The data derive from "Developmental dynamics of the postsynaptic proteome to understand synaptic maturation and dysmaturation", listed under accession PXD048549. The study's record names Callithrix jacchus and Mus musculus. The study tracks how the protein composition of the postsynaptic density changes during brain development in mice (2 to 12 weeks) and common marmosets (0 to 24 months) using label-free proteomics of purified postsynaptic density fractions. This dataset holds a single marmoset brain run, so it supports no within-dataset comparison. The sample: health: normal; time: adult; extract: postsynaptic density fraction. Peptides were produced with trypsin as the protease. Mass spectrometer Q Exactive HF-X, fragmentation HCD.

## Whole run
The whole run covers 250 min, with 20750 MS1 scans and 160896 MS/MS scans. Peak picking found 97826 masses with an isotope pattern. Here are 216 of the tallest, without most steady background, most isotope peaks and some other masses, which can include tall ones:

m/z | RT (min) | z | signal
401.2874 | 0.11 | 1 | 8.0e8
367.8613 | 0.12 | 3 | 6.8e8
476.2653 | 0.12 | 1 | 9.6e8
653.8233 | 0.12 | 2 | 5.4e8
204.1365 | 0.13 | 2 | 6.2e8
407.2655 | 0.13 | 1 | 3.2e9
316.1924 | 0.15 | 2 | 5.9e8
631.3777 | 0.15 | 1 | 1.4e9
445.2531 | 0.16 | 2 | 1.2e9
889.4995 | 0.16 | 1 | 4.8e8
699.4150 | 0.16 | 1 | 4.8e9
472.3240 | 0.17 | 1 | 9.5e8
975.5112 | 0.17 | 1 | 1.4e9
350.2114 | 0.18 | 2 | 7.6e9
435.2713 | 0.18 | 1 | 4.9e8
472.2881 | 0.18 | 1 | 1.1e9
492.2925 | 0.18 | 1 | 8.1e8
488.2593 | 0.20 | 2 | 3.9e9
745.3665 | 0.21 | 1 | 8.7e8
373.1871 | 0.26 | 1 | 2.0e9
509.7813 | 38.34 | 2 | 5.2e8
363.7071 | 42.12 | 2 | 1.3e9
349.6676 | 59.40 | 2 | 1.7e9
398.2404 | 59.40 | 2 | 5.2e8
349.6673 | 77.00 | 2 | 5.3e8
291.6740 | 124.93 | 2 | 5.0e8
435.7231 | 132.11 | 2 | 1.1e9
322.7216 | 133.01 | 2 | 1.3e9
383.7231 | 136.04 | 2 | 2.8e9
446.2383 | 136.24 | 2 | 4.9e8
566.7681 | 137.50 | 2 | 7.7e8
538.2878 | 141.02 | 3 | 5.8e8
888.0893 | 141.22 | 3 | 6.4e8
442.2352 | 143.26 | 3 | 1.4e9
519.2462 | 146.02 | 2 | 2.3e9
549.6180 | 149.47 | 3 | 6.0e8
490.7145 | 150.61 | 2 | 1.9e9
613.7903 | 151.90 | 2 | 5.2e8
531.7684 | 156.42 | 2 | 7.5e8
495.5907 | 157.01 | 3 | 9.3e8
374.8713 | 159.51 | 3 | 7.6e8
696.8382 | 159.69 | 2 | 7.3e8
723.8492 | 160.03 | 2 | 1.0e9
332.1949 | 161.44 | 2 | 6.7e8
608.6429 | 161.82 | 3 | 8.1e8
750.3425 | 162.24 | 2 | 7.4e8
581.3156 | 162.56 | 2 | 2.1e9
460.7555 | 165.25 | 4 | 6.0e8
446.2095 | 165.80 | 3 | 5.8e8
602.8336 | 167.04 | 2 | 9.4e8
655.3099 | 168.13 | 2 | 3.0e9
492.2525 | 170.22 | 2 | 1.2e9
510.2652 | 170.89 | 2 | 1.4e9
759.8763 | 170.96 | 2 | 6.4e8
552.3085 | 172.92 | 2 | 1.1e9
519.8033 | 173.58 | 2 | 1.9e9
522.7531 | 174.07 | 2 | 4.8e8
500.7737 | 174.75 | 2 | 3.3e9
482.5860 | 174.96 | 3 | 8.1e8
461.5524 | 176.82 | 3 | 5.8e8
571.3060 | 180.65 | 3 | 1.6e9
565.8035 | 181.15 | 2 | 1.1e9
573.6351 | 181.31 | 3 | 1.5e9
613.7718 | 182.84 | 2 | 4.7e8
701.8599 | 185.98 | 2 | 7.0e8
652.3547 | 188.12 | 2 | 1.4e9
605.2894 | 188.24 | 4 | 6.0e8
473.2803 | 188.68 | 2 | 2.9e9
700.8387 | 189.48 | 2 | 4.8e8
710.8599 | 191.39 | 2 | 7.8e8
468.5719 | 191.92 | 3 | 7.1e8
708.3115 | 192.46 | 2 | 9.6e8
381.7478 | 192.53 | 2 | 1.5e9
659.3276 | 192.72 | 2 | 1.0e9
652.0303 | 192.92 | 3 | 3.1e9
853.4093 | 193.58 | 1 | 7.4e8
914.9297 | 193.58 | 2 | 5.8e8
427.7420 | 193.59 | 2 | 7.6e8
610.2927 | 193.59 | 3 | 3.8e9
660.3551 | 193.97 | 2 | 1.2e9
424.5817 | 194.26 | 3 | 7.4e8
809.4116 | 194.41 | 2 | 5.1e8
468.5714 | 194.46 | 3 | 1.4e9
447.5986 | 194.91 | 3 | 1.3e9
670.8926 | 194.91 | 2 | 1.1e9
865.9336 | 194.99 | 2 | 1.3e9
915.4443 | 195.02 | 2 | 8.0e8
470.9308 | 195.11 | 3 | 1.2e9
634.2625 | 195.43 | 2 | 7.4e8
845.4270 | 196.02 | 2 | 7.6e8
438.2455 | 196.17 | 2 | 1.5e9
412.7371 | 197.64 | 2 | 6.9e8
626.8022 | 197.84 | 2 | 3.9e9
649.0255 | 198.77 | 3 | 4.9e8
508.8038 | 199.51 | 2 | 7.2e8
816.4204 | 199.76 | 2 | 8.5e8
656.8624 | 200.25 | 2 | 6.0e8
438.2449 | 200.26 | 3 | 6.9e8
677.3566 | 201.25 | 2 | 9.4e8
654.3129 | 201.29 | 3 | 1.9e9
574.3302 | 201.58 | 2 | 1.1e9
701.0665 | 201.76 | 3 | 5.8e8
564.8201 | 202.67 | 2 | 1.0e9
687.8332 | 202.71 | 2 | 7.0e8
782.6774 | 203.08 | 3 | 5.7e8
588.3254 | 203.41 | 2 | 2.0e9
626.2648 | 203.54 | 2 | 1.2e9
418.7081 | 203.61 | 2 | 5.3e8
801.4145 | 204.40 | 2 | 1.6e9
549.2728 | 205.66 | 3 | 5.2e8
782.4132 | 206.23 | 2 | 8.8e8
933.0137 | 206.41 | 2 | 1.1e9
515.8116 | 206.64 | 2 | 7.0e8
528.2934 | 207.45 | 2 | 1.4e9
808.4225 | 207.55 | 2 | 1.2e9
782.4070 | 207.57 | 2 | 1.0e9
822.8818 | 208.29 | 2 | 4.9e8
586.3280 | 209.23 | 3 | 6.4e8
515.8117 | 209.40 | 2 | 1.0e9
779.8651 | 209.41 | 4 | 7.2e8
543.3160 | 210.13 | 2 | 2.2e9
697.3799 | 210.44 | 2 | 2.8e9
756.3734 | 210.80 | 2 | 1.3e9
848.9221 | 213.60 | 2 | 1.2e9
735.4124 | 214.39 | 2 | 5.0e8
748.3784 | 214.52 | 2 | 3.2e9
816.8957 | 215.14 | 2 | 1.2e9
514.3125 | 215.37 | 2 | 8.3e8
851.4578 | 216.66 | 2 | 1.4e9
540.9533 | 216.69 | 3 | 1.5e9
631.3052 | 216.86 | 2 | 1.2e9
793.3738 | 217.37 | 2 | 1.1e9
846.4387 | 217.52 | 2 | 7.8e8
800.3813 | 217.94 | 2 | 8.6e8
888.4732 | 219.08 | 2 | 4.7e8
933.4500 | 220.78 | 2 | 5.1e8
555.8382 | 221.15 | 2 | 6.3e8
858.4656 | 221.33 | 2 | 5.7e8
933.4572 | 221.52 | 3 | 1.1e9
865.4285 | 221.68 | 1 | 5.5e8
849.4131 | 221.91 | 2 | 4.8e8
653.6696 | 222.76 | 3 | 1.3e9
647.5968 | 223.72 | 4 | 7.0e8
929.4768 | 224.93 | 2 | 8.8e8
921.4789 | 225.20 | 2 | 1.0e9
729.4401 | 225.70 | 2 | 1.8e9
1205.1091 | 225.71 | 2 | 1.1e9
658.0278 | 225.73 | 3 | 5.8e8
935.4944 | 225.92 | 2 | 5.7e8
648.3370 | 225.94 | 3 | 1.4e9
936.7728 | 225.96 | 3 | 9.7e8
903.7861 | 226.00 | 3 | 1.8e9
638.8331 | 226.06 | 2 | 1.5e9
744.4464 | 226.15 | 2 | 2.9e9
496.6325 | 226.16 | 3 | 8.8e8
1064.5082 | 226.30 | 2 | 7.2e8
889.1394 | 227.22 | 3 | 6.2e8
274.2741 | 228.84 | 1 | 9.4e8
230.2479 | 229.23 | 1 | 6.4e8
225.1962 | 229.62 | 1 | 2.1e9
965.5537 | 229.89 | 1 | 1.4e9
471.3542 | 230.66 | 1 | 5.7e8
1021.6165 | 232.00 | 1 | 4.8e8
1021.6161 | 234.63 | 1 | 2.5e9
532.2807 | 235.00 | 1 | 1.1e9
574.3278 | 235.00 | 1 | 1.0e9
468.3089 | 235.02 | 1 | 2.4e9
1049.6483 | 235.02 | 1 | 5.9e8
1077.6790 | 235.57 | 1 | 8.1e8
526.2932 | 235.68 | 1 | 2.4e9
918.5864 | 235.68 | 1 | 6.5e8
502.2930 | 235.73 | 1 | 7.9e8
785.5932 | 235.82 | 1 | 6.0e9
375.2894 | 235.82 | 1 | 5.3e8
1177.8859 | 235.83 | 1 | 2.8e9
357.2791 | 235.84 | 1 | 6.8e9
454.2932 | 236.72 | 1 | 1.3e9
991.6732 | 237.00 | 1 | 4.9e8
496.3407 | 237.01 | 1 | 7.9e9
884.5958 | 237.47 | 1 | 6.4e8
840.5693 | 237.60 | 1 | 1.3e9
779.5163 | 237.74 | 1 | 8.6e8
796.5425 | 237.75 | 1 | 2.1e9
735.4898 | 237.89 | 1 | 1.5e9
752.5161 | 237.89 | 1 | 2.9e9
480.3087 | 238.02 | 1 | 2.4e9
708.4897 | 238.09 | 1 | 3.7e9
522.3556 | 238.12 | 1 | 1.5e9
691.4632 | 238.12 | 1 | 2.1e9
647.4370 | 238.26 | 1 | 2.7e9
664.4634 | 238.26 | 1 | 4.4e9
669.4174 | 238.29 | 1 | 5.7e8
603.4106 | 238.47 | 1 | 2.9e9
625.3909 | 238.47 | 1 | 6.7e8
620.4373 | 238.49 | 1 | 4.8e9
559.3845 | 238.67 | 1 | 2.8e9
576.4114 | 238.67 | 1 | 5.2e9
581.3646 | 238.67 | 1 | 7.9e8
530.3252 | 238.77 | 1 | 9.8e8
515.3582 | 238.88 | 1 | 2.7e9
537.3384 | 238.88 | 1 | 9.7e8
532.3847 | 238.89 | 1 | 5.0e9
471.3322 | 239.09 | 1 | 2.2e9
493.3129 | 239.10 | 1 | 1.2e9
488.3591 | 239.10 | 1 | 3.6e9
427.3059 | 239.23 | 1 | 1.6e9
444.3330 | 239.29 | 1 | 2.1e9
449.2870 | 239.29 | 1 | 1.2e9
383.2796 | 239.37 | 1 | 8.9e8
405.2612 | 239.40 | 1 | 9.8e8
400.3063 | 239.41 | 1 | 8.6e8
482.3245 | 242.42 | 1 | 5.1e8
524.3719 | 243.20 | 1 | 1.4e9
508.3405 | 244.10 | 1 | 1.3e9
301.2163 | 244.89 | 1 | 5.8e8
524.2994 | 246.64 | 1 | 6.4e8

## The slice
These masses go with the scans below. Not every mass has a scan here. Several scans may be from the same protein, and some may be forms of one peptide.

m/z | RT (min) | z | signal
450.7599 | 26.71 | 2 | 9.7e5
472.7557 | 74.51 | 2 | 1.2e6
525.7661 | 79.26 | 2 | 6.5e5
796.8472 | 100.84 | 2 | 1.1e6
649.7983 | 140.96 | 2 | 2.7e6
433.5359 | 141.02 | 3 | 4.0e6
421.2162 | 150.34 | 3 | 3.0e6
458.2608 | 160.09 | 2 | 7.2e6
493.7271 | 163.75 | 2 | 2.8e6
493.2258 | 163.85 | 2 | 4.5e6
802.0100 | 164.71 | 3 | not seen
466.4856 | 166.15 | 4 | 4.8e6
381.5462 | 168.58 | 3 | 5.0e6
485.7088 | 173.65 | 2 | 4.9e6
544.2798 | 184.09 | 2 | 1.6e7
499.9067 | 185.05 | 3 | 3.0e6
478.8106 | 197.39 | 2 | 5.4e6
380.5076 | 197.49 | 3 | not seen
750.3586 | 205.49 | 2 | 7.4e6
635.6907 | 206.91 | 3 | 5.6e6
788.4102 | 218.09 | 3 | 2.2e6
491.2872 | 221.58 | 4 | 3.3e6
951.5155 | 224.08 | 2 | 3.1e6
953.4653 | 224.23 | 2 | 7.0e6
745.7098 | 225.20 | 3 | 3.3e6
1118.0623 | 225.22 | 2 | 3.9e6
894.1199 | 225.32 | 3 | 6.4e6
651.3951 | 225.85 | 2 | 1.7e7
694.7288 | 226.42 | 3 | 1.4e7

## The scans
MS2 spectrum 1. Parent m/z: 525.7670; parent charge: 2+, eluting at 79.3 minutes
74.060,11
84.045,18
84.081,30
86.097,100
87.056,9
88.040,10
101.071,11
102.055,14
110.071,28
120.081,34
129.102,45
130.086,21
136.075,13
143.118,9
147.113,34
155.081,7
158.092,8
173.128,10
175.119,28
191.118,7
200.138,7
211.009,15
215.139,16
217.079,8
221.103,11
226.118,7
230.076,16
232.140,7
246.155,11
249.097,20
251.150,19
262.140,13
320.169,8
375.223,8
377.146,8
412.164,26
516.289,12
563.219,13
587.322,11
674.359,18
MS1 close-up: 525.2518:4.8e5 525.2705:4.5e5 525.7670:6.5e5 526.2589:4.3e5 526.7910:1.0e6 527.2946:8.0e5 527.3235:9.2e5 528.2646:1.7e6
Peak assignments: 84.045 a1, 84.081 Imm-K-NH3, 86.097 Imm-L/I, 87.056 Imm-N, 88.040 Imm-D, 101.071 Imm-Q, 102.055 Imm-E, 110.071 Imm-H, 129.102 y1-H2O, 130.086 y1-NH3, 147.113 y1, 221.103 a2, 249.097 b2, 262.140 y2, 375.223 y3, 563.219 b5
Peptide: [Gln->pyro-Glu]-QHENAILDK
Confidence in the match: confident
Source protein: Dishevelled associated activator of morphogenesis 2 (DAAM2, A0A2R8MNW4)

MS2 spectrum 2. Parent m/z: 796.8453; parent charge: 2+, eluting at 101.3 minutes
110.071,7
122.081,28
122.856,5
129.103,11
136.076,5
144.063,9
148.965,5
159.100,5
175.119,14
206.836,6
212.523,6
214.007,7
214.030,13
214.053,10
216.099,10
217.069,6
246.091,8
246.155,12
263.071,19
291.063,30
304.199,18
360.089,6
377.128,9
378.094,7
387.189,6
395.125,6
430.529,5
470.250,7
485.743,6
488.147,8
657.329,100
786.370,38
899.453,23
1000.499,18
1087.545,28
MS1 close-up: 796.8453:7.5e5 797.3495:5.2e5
Peak assignments: 175.119 y1, 216.099 int(SQ), 246.155 y2, 263.071 a2, 291.063 b2, 360.089 b3-H2O, 378.094 b3, 488.147 b4-H2O, 657.329 y7, 786.370 y8, 899.453 y9, 1000.499 y10, 1087.545 y11
Peptide: C[Carboxymethyl]ESQSTLEPGAGEAR
Confidence in the match: confident
Source protein: Neuronal pentraxin-1 (NPTX1, U3FBQ1)

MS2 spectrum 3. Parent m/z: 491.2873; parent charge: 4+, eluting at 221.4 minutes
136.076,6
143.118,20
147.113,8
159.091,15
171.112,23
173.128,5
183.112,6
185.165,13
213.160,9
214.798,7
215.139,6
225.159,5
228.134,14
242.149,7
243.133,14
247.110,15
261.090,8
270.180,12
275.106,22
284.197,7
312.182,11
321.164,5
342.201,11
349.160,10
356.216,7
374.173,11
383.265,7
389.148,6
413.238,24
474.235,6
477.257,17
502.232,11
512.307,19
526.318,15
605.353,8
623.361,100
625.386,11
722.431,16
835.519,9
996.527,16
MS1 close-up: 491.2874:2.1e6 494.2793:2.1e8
Peak assignments: 143.118 a2, 147.113 y1, 171.112 b2, 185.165 int(VL-CO), 213.160 int(VL), 215.139 int(LE-CO), 228.134 int(GAV), 242.149 int(LGA), 243.133 int(LE), 247.110 int(C[Carboxymethyl]L-CO), 261.090 int(VC[Carboxymethyl]), 270.180 b3, 275.106 int(C[Carboxymethyl]L), 284.197 int(AVL), 312.182 y6++, 342.201 int(VLE), 349.160 int(PGGH), 356.216 int(LEI), 374.173 int(VC[Carboxymethyl]L), 383.265 b4, 389.148 int(GAVC[Carboxymethyl]), 413.238 int(AVLE), 477.257 int(PGGHK), 512.307 b5, 623.361 y6, 625.386 b6, 722.431 y7, 835.519 y8, 996.527 y9
Peptide: VAVLEILGAVC[Carboxymethyl]LVPGGHKK at M+1
Confidence in the match: confident
Source protein: Dishevelled associated activator of morphogenesis 2 (DAAM2, A0A2R8MNW4) (or a close relative)

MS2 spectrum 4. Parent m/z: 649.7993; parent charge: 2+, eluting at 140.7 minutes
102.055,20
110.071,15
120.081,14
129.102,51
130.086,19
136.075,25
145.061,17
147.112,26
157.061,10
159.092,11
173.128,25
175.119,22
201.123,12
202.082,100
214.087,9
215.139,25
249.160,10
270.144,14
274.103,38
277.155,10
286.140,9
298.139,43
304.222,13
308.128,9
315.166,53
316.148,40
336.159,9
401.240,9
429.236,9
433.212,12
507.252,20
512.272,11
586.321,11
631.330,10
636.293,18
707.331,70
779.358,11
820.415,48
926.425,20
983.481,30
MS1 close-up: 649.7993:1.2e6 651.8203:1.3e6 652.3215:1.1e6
Peak assignments: 102.055 Imm-E, 120.081 Imm-F, 129.102 y1-H2O, 130.086 y1-NH3, 145.061 b2, 147.112 y1, 274.103 b3, 308.128 y2, 779.358 y6, 926.425 y7
Peptide: SGEVFDKDLC[Carboxymethyl]K
Confidence in the match: confident
Source protein: Dishevelled associated activator of morphogenesis 2 (DAAM2, A0A2R8MNW4)
Likely co-fragmented peptide: SNLYIAESTSGR, charge 2, m/z 649.32; its peaks: 175.119 y1, 202.082 b2, 315.166 b3, 507.252 y5, 636.293 y6, 707.331 y7, 820.415 y8, 983.481 y9

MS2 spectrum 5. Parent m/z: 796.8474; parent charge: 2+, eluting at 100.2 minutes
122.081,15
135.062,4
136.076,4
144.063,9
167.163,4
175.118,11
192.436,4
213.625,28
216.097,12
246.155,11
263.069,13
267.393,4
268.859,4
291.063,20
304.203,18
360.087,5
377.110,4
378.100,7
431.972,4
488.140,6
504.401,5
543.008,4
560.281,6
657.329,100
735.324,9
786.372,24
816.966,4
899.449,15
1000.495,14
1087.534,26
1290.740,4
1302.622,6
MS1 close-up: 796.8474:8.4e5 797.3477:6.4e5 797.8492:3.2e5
Same precursor as scan 2. Shared peaks include scan 2's b3, y1, y2, y7, y8, y9, y10 and y11.
Peak assignments: 175.118 y1, 216.097 int(SQ), 246.155 y2, 263.069 a2, 291.063 b2, 360.087 b3-H2O, 378.100 b3, 488.140 b4-H2O, 560.281 y6, 657.329 y7, 786.372 y8, 899.449 y9, 1000.495 y10, 1087.534 y11, 1302.622 y13
Peptide: C[Carboxymethyl]ESQSTLEPGAGEAR
Confidence in the match: confident
Source protein: Neuronal pentraxin-1 (NPTX1, U3FBQ1)

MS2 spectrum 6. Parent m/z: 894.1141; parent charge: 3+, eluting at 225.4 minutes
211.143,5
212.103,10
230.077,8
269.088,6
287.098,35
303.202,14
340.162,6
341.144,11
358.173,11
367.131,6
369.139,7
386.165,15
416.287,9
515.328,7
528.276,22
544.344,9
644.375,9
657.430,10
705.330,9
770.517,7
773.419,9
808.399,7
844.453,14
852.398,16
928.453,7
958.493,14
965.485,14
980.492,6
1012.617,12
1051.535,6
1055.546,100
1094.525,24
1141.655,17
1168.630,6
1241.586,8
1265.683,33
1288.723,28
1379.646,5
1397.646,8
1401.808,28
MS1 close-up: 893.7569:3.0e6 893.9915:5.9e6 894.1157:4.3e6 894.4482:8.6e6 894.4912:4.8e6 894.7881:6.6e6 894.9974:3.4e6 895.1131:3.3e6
Peak assignments: 211.143 int(PL), 212.103 int(PN), 230.077 b2, 515.328 y4, 528.276 y9++, 644.375 y5, 705.330 b6, 773.419 y6, 844.453 y7, 852.398 b7, 958.493 y8, 965.485 b8, 1055.546 y9, 1094.525 b9, 1168.630 y10, 1241.586 b10, 1265.683 y11, 1397.646 b12-H2O
Peptide: DNHPLQFLEFSSPIPNAEELNIR
Confidence in the match: confident
Source protein: Dishevelled associated activator of morphogenesis 2 (DAAM2, A0A2R8MNW4)

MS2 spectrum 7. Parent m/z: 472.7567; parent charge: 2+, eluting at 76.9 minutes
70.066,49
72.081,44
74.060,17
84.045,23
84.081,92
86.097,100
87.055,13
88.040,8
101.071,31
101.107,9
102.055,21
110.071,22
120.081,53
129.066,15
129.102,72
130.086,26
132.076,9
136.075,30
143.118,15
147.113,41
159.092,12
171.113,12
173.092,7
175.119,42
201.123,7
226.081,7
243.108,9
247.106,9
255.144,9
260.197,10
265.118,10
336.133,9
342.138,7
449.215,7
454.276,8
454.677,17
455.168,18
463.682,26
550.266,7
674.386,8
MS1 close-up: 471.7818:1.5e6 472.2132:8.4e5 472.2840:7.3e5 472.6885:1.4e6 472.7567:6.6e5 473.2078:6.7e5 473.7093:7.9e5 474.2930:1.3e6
Peak assignments: 72.081 Imm-V, 84.045 Imm-E-H2O, 84.081 Imm-K-NH3, 86.097 Imm-L/I, 87.055 a1, 88.040 Imm-D, 101.071 Imm-Q, 101.107 Imm-K, 102.055 Imm-E, 129.102 y1-H2O, 130.086 y1-NH3, 147.113 y1, 226.081 b2-NH3, 243.108 b2, 260.197 y2
Peptide: NQVVEDLK
Confidence in the match: probable
Source protein: Dishevelled associated activator of morphogenesis 2 (DAAM2, A0A2R8MNW4)

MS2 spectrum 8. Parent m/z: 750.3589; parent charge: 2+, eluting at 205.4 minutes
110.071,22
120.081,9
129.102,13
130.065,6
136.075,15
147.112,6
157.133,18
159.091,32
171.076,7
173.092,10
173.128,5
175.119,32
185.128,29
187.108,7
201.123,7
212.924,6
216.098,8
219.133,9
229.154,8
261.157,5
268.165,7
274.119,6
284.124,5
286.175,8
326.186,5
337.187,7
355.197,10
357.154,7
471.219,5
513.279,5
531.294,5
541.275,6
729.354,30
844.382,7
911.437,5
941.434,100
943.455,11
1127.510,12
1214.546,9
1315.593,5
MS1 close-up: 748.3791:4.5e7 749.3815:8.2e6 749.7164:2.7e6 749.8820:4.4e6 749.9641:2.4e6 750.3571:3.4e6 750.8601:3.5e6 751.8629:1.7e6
Peak assignments: 136.075 Imm-Y, 157.133 a2, 159.091 Imm-W, 173.092 int(AT), 175.119 y1, 185.128 b2, 268.165 b3-H2O, 274.119 int(SW), 286.175 b3, 355.197 b4-H2O, 471.219 y7++, 541.275 b5-H2O, 729.354 y5, 844.382 y6, 941.434 y7, 1127.510 y8, 1214.546 y9, 1315.593 y10
Peptide: LATSWPDYYIDR
Confidence in the match: confident
Source protein: Dishevelled associated activator of morphogenesis 2 (DAAM2, A0A2R8MNW4)

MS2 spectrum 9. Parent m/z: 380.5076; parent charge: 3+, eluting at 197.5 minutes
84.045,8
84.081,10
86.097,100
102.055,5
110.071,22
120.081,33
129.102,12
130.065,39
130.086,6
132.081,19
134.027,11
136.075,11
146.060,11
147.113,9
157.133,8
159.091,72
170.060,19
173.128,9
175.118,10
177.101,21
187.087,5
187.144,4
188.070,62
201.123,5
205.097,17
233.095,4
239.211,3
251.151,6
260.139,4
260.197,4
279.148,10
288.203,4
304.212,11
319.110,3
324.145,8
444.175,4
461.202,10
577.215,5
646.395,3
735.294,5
Peak assignments: 86.097 Imm-L/I, 110.071 Imm-H, 159.091 Imm-W, 187.087 y1-H2O, 205.097 y1, 324.145 b2, 461.202 b3, 735.294 b5
Peptide: WHHIC[Carboxymethyl]VTW
Confidence in the match: likely
Source protein: Neuronal pentraxin-1 (NPTX1, U3FBQ1), if the peptide is right

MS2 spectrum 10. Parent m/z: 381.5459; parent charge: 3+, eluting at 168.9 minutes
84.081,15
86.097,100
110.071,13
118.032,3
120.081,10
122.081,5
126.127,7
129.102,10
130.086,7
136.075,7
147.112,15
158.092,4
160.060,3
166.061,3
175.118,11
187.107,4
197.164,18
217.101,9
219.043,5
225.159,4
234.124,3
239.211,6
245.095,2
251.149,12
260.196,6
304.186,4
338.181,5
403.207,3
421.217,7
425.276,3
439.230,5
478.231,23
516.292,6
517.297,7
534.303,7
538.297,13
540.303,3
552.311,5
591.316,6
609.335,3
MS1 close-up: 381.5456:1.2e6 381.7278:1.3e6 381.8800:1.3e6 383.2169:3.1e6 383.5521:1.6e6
Peak assignments: 84.081 Imm-K-NH3, 86.097 Imm-L/I, 110.071 Imm-H, 129.102 y1-H2O, 130.086 y1-NH3, 147.112 y1, 219.043 int(GC[Carboxymethyl]), 251.149 b2, 260.196 y2, 439.230 b4, 478.231 y4, 534.303 b5-H2O, 552.311 b5, 591.316 y5
Peptide: IHTSLIGC[Carboxymethyl]IK
Confidence in the match: confident
Source protein: Dishevelled associated activator of morphogenesis 2 (DAAM2, A0A2R8MNW4) (or a close relative)

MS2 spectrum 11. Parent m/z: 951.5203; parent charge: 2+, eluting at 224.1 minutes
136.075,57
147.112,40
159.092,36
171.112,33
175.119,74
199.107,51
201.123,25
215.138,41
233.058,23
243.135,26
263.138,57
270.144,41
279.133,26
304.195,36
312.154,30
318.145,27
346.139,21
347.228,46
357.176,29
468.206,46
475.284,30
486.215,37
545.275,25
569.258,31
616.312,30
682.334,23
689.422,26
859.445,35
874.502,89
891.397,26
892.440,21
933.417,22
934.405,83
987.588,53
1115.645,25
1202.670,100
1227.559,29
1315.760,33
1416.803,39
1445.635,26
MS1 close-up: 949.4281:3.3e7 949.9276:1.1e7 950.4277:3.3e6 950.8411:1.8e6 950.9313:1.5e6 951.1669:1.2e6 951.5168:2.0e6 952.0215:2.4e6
Peak assignments: none
Peptide: no peptide assigned

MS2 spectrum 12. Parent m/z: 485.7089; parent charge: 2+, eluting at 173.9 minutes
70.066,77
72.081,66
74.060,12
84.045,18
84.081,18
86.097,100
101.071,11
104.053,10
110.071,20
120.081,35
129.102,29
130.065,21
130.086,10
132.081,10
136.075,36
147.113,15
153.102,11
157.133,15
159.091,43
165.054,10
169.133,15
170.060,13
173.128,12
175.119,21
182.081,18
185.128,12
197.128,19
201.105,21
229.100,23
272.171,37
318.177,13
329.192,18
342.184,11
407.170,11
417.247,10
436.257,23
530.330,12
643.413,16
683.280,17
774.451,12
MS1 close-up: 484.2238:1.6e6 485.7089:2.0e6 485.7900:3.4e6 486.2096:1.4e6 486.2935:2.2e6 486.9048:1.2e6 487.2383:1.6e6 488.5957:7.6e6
Peak assignments: 74.060 Imm-T, 84.045 Imm-E-H2O, 120.081 Imm-F, 159.091 Imm-W, 175.119 y1, 407.170 y3, 683.280 y5
Peptide: WTFEAC[Carboxymethyl]R
Confidence in the match: probable
Source protein: Neuronal pentraxin-1 (NPTX1, U3FBQ1)

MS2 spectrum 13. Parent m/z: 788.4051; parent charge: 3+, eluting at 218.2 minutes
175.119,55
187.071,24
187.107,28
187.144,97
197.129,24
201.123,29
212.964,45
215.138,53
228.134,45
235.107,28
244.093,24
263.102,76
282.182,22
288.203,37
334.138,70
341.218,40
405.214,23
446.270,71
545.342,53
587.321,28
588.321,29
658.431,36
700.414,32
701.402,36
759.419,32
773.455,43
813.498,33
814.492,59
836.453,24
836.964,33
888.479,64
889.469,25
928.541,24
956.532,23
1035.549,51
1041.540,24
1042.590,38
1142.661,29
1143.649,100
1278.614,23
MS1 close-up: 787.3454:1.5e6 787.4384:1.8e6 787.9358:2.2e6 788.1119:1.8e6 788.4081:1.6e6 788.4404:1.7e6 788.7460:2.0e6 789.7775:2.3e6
Peak assignments: 175.119 y1, 244.093 int(EGG), 288.203 y2, 334.138 int(GEF), 446.270 y4, 545.342 y5, 658.431 y6, 773.455 y7, 888.479 y8, 928.541 a10, 956.532 b10, 1035.549 y9, 1278.614 y12
Peptide: KVLAAGSSLEEGGEFDDLVSALR
Confidence in the match: probable
Source protein: Dishevelled associated activator of morphogenesis 2 (DAAM2, A0A2R8MNW4)

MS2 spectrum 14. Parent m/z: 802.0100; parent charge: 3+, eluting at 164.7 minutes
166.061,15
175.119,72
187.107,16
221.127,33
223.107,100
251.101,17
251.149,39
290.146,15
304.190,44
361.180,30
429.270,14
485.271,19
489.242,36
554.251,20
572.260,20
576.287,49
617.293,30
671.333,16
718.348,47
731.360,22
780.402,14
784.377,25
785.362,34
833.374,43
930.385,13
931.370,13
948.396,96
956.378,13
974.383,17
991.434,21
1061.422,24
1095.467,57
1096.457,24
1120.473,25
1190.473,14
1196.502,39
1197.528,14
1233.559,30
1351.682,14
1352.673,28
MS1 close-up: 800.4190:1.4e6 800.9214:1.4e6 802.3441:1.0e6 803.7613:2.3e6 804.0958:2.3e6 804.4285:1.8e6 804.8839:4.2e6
Peak assignments: 175.119 y1, 223.107 a2, 251.101 b2, 290.146 y2, 361.180 y3, 489.242 y4, 617.293 y5, 718.348 y6, 833.374 y7, 930.385 y8-H2O, 931.370 y8-NH3, 948.396 y8, 956.378 b8-H2O, 974.383 b8, 1061.422 b9, 1095.467 y9, 1190.473 b10-H2O, 1196.502 y10
Peptide: SYNQEHSQSFTFDDTQQADR
Confidence in the match: confident
Source protein: Synembryn (RIC8A, F6YRW0)

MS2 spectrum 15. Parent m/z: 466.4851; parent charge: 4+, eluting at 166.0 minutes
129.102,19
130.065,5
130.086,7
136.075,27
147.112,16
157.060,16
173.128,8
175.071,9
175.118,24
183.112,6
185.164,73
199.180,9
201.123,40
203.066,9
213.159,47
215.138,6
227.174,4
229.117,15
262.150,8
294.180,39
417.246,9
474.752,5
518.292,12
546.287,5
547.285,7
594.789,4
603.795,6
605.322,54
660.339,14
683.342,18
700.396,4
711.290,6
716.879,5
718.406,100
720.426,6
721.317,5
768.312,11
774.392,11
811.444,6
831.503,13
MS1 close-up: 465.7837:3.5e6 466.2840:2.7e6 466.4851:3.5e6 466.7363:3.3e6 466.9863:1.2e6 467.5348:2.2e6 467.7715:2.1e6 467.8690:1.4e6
Peak assignments: 175.071 a2, 175.118 y1, 203.066 b2, 417.246 y3, 474.752 y7++, 546.287 y4, 594.789 y9-H2O++, 603.795 y9++, 660.339 y10++, 683.342 y5, 716.879 y11++, 774.392 y12++, 811.444 y6
Peptide: SDIDLLEEHKHEIER
Confidence in the match: confident
Source protein: Dishevelled associated activator of morphogenesis 2 (DAAM2, A0A2R8MNW4)

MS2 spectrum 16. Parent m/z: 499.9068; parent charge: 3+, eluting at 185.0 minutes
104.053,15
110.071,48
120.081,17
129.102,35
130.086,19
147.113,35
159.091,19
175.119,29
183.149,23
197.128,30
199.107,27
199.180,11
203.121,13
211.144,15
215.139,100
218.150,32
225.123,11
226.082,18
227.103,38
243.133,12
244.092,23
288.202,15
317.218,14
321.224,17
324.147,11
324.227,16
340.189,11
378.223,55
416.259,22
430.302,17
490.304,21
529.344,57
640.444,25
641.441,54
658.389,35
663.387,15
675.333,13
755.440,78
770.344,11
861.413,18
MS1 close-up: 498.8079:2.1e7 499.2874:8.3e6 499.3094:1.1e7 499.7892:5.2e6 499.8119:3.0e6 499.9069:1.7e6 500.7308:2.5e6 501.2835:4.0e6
Peak assignments: 110.071 Imm-H, 159.091 Imm-W, 175.119 y1, 324.147 b2
Peptide: WHHIC[Carboxymethyl]VTWTTR
Confidence in the match: possible
Source protein: Neuronal pentraxin-1 (NPTX1, U3FBQ1), if the peptide is right
Likely co-fragmented peptide: ELPELLQR, charge 2, m/z 499.29; its peaks: 243.133 b2, 340.189 b3, 416.259 y3, 529.344 y4, 658.389 y5, 755.440 y6

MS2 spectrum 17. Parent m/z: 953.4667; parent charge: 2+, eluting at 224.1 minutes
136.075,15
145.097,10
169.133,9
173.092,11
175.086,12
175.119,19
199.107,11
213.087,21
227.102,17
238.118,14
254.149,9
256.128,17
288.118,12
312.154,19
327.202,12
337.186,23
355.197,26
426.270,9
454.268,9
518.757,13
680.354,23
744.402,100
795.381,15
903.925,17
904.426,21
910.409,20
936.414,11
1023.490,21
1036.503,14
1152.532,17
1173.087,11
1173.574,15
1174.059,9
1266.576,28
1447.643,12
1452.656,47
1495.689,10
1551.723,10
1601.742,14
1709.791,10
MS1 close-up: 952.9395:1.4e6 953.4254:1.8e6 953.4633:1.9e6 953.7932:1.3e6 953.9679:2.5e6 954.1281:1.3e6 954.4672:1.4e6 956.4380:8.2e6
Peak assignments: 169.133 a2, 175.119 y1, 238.118 int(PGT-H2O), 254.149 b3, 256.128 int(PGT), 327.202 a4, 337.186 b4-H2O, 355.197 b4, 426.270 a5, 454.268 b5, 680.354 y5, 795.381 y6, 903.925 y15++, 904.426 y15++ isotope, 910.409 y7, 1023.490 y8, 1152.532 y9, 1266.576 y10, 1452.656 y11, 1551.723 y12, 1709.791 y14
Peptide: VPGTVWNEIDDMQVFR
Confidence in the match: confident
Source protein: Dishevelled associated activator of morphogenesis 2 (DAAM2, A0A2R8MNW4)

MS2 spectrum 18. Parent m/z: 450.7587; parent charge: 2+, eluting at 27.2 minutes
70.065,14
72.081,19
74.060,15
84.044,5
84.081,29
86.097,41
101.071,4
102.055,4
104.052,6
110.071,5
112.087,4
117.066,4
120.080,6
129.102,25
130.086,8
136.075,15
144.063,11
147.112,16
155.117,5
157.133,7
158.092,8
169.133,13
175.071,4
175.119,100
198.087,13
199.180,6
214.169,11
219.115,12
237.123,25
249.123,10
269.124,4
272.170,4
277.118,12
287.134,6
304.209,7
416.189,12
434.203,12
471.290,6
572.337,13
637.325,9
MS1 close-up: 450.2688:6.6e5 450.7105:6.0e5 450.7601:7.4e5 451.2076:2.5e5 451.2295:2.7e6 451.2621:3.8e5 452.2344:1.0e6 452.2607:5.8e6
Peak assignments: 70.065 Imm-P, 72.081 Imm-V, 74.060 Imm-T, 84.081 Imm-K-NH3, 86.097 Imm-L/I, 117.066 a2, 129.102 y1-H2O, 130.086 y1-NH3, 147.112 y1, 198.087 b3-H2O, 471.290 y5, 572.337 y6
Peptide: GSAITGPVAK
Confidence in the match: likely
Source protein: Large ribosomal subunit protein uL14 (Rpl23, P62830, Mus musculus), if the peptide is right

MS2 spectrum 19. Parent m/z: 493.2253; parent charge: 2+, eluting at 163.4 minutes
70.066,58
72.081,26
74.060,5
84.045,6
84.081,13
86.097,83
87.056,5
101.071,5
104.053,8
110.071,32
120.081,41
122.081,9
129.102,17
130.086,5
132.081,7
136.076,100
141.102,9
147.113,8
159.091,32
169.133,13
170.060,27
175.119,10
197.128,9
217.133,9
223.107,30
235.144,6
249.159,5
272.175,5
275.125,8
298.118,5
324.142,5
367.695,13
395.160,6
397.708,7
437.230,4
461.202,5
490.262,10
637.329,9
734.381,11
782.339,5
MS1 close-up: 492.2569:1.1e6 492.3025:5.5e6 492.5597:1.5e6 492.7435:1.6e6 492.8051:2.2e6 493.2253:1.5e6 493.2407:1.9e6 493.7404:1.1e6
Peak assignments: 84.045 Imm-Q-NH3, 84.081 Imm-K-NH3, 86.097 Imm-L/I, 101.071 Imm-Q, 129.102 y1-H2O, 130.086 y1-NH3, 136.076 Imm-Y, 147.113 y1, 159.091 Imm-W, 298.118 b2-NH3, 395.160 y3, 782.339 y6-NH3
Peptide: WQIYC[Carboxymethyl]SK
Confidence in the match: probable
Source protein: Dishevelled associated activator of morphogenesis 2 (DAAM2, A0A2R8MNW4) (or a close relative)

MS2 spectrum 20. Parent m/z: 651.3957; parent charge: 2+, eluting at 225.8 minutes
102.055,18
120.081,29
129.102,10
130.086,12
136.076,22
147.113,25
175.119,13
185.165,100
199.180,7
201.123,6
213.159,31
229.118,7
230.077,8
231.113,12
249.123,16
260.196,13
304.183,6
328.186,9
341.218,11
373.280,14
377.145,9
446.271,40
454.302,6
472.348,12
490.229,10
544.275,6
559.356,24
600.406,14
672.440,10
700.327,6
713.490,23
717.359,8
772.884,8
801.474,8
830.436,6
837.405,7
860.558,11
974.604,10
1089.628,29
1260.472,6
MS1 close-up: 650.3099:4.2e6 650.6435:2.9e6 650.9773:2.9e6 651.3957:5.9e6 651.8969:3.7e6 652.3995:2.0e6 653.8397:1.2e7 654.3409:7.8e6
Peak assignments: 120.081 Imm-F, 129.102 y1-H2O, 130.086 y1-NH3, 147.113 y1, 185.165 a2, 201.123 int(LD-CO), 213.159 b2, 229.118 int(LD), 230.077 int(DN), 260.196 y2, 328.186 b3, 341.218 int(LQV), 373.280 y3, 377.145 int(DNF), 454.302 int(LQVL), 472.348 y4, 490.229 int(LDNF), 600.406 y5, 713.490 y6, 830.436 b7, 860.558 y7, 974.604 y8, 1089.628 y9
Peptide: VLDNFLQVLIK
Confidence in the match: confident
Source protein: Protein-serine/threonine kinase (PDK3, U3DT63)

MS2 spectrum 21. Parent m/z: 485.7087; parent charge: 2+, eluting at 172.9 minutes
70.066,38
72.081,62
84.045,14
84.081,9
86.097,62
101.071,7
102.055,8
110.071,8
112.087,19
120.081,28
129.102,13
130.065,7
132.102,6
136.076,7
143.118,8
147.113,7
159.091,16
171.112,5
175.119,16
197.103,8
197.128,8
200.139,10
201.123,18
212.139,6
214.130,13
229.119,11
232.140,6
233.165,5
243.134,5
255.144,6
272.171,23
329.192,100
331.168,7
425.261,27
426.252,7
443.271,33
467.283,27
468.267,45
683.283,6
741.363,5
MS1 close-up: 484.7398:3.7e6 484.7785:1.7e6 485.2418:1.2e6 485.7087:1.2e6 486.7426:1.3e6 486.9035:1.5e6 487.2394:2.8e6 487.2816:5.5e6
Peak assignments: 84.045 Imm-E-H2O, 102.055 Imm-E, 112.087 Imm-R-NH3, 120.081 Imm-F, 159.091 Imm-W, 175.119 y1, 683.283 y5
Peptide: WTFEAC[Carboxymethyl]R
Confidence in the match: probable
Source protein: Neuronal pentraxin-1 (NPTX1, U3FBQ1)

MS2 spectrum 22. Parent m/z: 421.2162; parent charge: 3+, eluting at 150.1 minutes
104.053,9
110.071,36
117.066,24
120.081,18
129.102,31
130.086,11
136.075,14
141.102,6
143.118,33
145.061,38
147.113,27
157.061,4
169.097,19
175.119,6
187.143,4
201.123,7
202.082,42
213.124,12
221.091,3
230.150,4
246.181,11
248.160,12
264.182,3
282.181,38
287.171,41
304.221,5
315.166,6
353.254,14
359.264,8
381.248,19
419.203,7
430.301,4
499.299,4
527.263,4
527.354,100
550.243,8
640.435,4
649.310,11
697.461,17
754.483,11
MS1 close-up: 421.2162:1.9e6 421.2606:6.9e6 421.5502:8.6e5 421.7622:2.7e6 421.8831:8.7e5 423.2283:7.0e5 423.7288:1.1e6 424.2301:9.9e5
Peak assignments: 104.053 Imm-M, 110.071 Imm-H, 120.081 Imm-F, 129.102 y1-H2O, 130.086 y1-NH3, 147.113 y1, 230.150 y2-H2O, 248.160 y2, 419.203 b3, 550.243 b4, 649.310 b5
Peptide: RFDMVHIDTK
Confidence in the match: confident
Source protein: Dishevelled associated activator of morphogenesis 2 (DAAM2, A0A2R8MNW4)

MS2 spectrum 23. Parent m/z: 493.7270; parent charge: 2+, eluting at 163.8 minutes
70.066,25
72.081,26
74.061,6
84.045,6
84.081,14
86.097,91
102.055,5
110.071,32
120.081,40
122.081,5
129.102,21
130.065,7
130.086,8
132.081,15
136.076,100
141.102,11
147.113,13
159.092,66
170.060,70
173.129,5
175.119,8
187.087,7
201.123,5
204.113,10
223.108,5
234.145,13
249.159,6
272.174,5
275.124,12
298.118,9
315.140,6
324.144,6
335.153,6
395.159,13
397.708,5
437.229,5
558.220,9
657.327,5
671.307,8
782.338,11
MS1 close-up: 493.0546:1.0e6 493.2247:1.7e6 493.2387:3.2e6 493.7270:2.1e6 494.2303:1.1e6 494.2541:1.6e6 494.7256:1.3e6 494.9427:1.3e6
Peak assignments: 84.045 Imm-Q-NH3, 84.081 Imm-K-NH3, 86.097 Imm-L/I, 129.102 y1-H2O, 130.086 y1-NH3, 136.076 Imm-Y, 147.113 y1, 159.092 Imm-W, 234.145 y2, 298.118 b2-NH3, 395.159 y3, 558.220 y4, 671.307 y5, 782.338 y6-NH3
Peptide: WQIYC[Carboxymethyl]SK at M+1
Confidence in the match: probable
Source protein: Dishevelled associated activator of morphogenesis 2 (DAAM2, A0A2R8MNW4) (or a close relative)

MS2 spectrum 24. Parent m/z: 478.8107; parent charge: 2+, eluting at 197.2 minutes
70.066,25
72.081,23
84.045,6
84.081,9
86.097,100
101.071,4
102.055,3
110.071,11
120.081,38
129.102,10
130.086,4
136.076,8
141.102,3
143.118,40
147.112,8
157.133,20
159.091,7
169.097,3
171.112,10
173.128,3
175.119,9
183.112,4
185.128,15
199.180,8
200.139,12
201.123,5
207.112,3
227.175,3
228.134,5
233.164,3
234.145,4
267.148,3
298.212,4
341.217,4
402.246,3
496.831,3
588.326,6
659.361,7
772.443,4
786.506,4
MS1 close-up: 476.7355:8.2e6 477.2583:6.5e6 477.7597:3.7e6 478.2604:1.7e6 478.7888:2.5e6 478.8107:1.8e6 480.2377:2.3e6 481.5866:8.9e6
Peak assignments: 72.081 Imm-V, 84.081 Imm-K-NH3, 86.097 Imm-L/I, 129.102 y1-H2O, 130.086 y1-NH3, 143.118 a2, 147.112 y1, 171.112 b2, 199.180 int(LI-CO), 200.139 a3, 227.175 int(LI), 228.134 b3, 234.145 y2, 341.217 int(LGGL), 786.506 y8
Peptide: GLGGLILVSK
Confidence in the match: probable
Source protein: Isoaspartyl peptidase/L-asparaginase (ASRGL1, A0A8I3WI03)
Likely co-fragmented peptide: ALLAWVQR, charge 2, m/z 478.79; its peaks: 175.119 y1, 185.128 b2, 298.212 b3, 402.246 y3, 588.326 y4, 659.361 y5, 772.443 y6

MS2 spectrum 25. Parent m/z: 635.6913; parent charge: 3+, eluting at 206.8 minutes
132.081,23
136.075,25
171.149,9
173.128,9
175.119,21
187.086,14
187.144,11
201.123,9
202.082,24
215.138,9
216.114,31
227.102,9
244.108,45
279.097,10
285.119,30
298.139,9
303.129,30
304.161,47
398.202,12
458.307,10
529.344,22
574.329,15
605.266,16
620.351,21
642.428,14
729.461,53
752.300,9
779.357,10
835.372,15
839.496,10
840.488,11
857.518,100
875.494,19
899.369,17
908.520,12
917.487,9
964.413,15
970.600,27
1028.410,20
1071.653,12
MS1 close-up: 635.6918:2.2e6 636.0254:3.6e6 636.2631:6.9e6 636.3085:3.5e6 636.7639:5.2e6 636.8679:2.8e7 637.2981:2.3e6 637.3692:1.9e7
Peak assignments: 175.119 y1, 574.329 y5, 620.351 b6, 875.494 y8, 917.487 b9
Peptide: AHVLAQPEAISTIAQSLR
Confidence in the match: probable
Source protein: Dishevelled associated activator of morphogenesis 2 (DAAM2, A0A2R8MNW4)

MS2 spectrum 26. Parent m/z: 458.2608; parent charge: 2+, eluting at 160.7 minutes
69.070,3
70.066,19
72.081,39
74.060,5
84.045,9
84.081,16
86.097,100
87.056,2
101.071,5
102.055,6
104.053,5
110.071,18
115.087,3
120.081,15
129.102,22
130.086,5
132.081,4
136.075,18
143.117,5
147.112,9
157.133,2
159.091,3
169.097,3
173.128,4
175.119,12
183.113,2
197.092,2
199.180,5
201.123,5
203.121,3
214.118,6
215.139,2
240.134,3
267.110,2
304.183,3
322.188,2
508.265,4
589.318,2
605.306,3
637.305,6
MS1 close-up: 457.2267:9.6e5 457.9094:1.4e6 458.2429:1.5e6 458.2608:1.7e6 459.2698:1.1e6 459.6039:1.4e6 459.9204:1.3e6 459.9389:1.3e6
Peak assignments: 72.081 Imm-V, 84.045 Imm-E-H2O, 84.081 Imm-K-NH3, 86.097 Imm-L/I, 87.056 Imm-N, 102.055 Imm-E, 129.102 y1-H2O, 130.086 y1-NH3, 147.112 y1, 197.092 b2-NH3, 214.118 b2, 589.318 y5
Peptide: VNLAELEK
Confidence in the match: probable
Source protein: Dishevelled associated activator of morphogenesis 2 (DAAM2, A0A2R8MNW4)

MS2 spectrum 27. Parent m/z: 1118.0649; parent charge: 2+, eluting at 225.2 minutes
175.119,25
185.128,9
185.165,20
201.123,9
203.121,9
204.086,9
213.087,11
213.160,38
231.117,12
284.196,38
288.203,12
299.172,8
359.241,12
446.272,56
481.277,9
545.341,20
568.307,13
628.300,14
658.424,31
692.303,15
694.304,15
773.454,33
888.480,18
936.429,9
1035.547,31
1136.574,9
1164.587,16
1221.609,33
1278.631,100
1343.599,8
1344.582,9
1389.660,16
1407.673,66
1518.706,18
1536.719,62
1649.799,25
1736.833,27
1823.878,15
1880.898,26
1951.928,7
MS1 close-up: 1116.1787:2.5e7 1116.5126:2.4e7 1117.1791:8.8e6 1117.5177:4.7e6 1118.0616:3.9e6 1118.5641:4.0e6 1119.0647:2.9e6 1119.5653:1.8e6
Against scan 13, this peptide measures about 128.08 Da lighter. Recurring here: scan 13's y2, y4, y5, y6, y7, y8, y9 and y12.
Peak assignments: 175.119 y1, 185.128 int(LA), 185.165 a2, 201.123 int(SL), 213.160 b2, 284.196 b3, 288.203 y2, 359.241 y3, 446.272 y4, 481.277 b6-H2O, 545.341 y5, 568.307 b7-H2O, 658.424 y6, 773.454 y7, 888.480 y8, 1035.547 y9, 1164.587 y10, 1221.609 y11, 1278.631 y12, 1389.660 y13-H2O, 1407.673 y13, 1518.706 y14-H2O, 1536.719 y14, 1649.799 y15, 1736.833 y16, 1823.878 y17, 1880.898 y18, 1951.928 y19
Peptide: VLAAGSSLEEGGEFDDLVSALR
Confidence in the match: confident
Source protein: Dishevelled associated activator of morphogenesis 2 (DAAM2, A0A2R8MNW4)

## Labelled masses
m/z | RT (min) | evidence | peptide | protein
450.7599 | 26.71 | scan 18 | GSAITGPVAK (uncertain) | Rpl23, if the peptide is right
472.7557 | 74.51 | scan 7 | NQVVEDLK | DAAM2
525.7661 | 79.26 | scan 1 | [Gln->pyro-Glu]-QHENAILDK | DAAM2
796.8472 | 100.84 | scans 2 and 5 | C[Carboxymethyl]ESQSTLEPGAGEAR | NPTX1
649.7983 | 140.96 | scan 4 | SGEVFDKDLC[Carboxymethyl]K | DAAM2
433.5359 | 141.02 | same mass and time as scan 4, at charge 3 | SGEVFDKDLC[Carboxymethyl]K | DAAM2
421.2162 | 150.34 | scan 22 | RFDMVHIDTK | DAAM2
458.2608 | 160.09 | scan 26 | VNLAELEK | DAAM2
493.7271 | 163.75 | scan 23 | WQIYC[Carboxymethyl]SK at M+1 | DAAM2 (or a close relative)
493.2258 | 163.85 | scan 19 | WQIYC[Carboxymethyl]SK | DAAM2 (or a close relative)
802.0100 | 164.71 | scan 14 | SYNQEHSQSFTFDDTQQADR | RIC8A
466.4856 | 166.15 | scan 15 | SDIDLLEEHKHEIER | DAAM2
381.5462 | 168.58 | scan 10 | IHTSLIGC[Carboxymethyl]IK | DAAM2 (or a close relative)
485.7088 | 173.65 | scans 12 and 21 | WTFEAC[Carboxymethyl]R | NPTX1
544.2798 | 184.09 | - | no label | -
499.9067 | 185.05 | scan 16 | WHHIC[Carboxymethyl]VTWTTR (uncertain) | NPTX1, if the peptide is right
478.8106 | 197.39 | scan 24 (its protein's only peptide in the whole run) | GLGGLILVSK | ASRGL1 (rests on one peptide)
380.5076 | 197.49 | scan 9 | WHHIC[Carboxymethyl]VTW (uncertain) | NPTX1, if the peptide is right
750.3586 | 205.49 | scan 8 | LATSWPDYYIDR | DAAM2
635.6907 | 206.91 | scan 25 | AHVLAQPEAISTIAQSLR | DAAM2
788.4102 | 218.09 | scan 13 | KVLAAGSSLEEGGEFDDLVSALR | DAAM2
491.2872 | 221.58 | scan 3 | VAVLEILGAVC[Carboxymethyl]LVPGGHKK at M+1 | DAAM2 (or a close relative)
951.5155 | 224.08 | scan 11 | no label | -
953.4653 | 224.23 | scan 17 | VPGTVWNEIDDMQVFR | DAAM2
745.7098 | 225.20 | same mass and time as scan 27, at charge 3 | VLAAGSSLEEGGEFDDLVSALR | DAAM2
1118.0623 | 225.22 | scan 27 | VLAAGSSLEEGGEFDDLVSALR | DAAM2
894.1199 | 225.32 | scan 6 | DNHPLQFLEFSSPIPNAEELNIR | DAAM2
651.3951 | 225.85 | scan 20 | VLDNFLQVLIK | PDK3
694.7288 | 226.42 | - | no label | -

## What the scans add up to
- Scans 1, 3, 4, 6, 7, 8, 10, 13, 15, 17, 19, 22, 23, 25, 26 and 27: 15 peptides of Dishevelled associated activator of morphogenesis 2 (DAAM2, A0A2R8MNW4). These scans cover residues 78-100, 127-133, 143-154, 176-183, 222-231, 241-258, 266-284, 367-375, 394-403, 667-682, 782-796, 930-937 and 1067-1100 of its 1126 residues. 3 of the peptides could also come from a close relative.
- Scans 2, 5, 12 and 21: 2 peptides of Neuronal pentraxin-1 (NPTX1, U3FBQ1). These scans cover residues 89-103 and 423-429 of its 432 residues. Scans 9 and 16 may belong here too.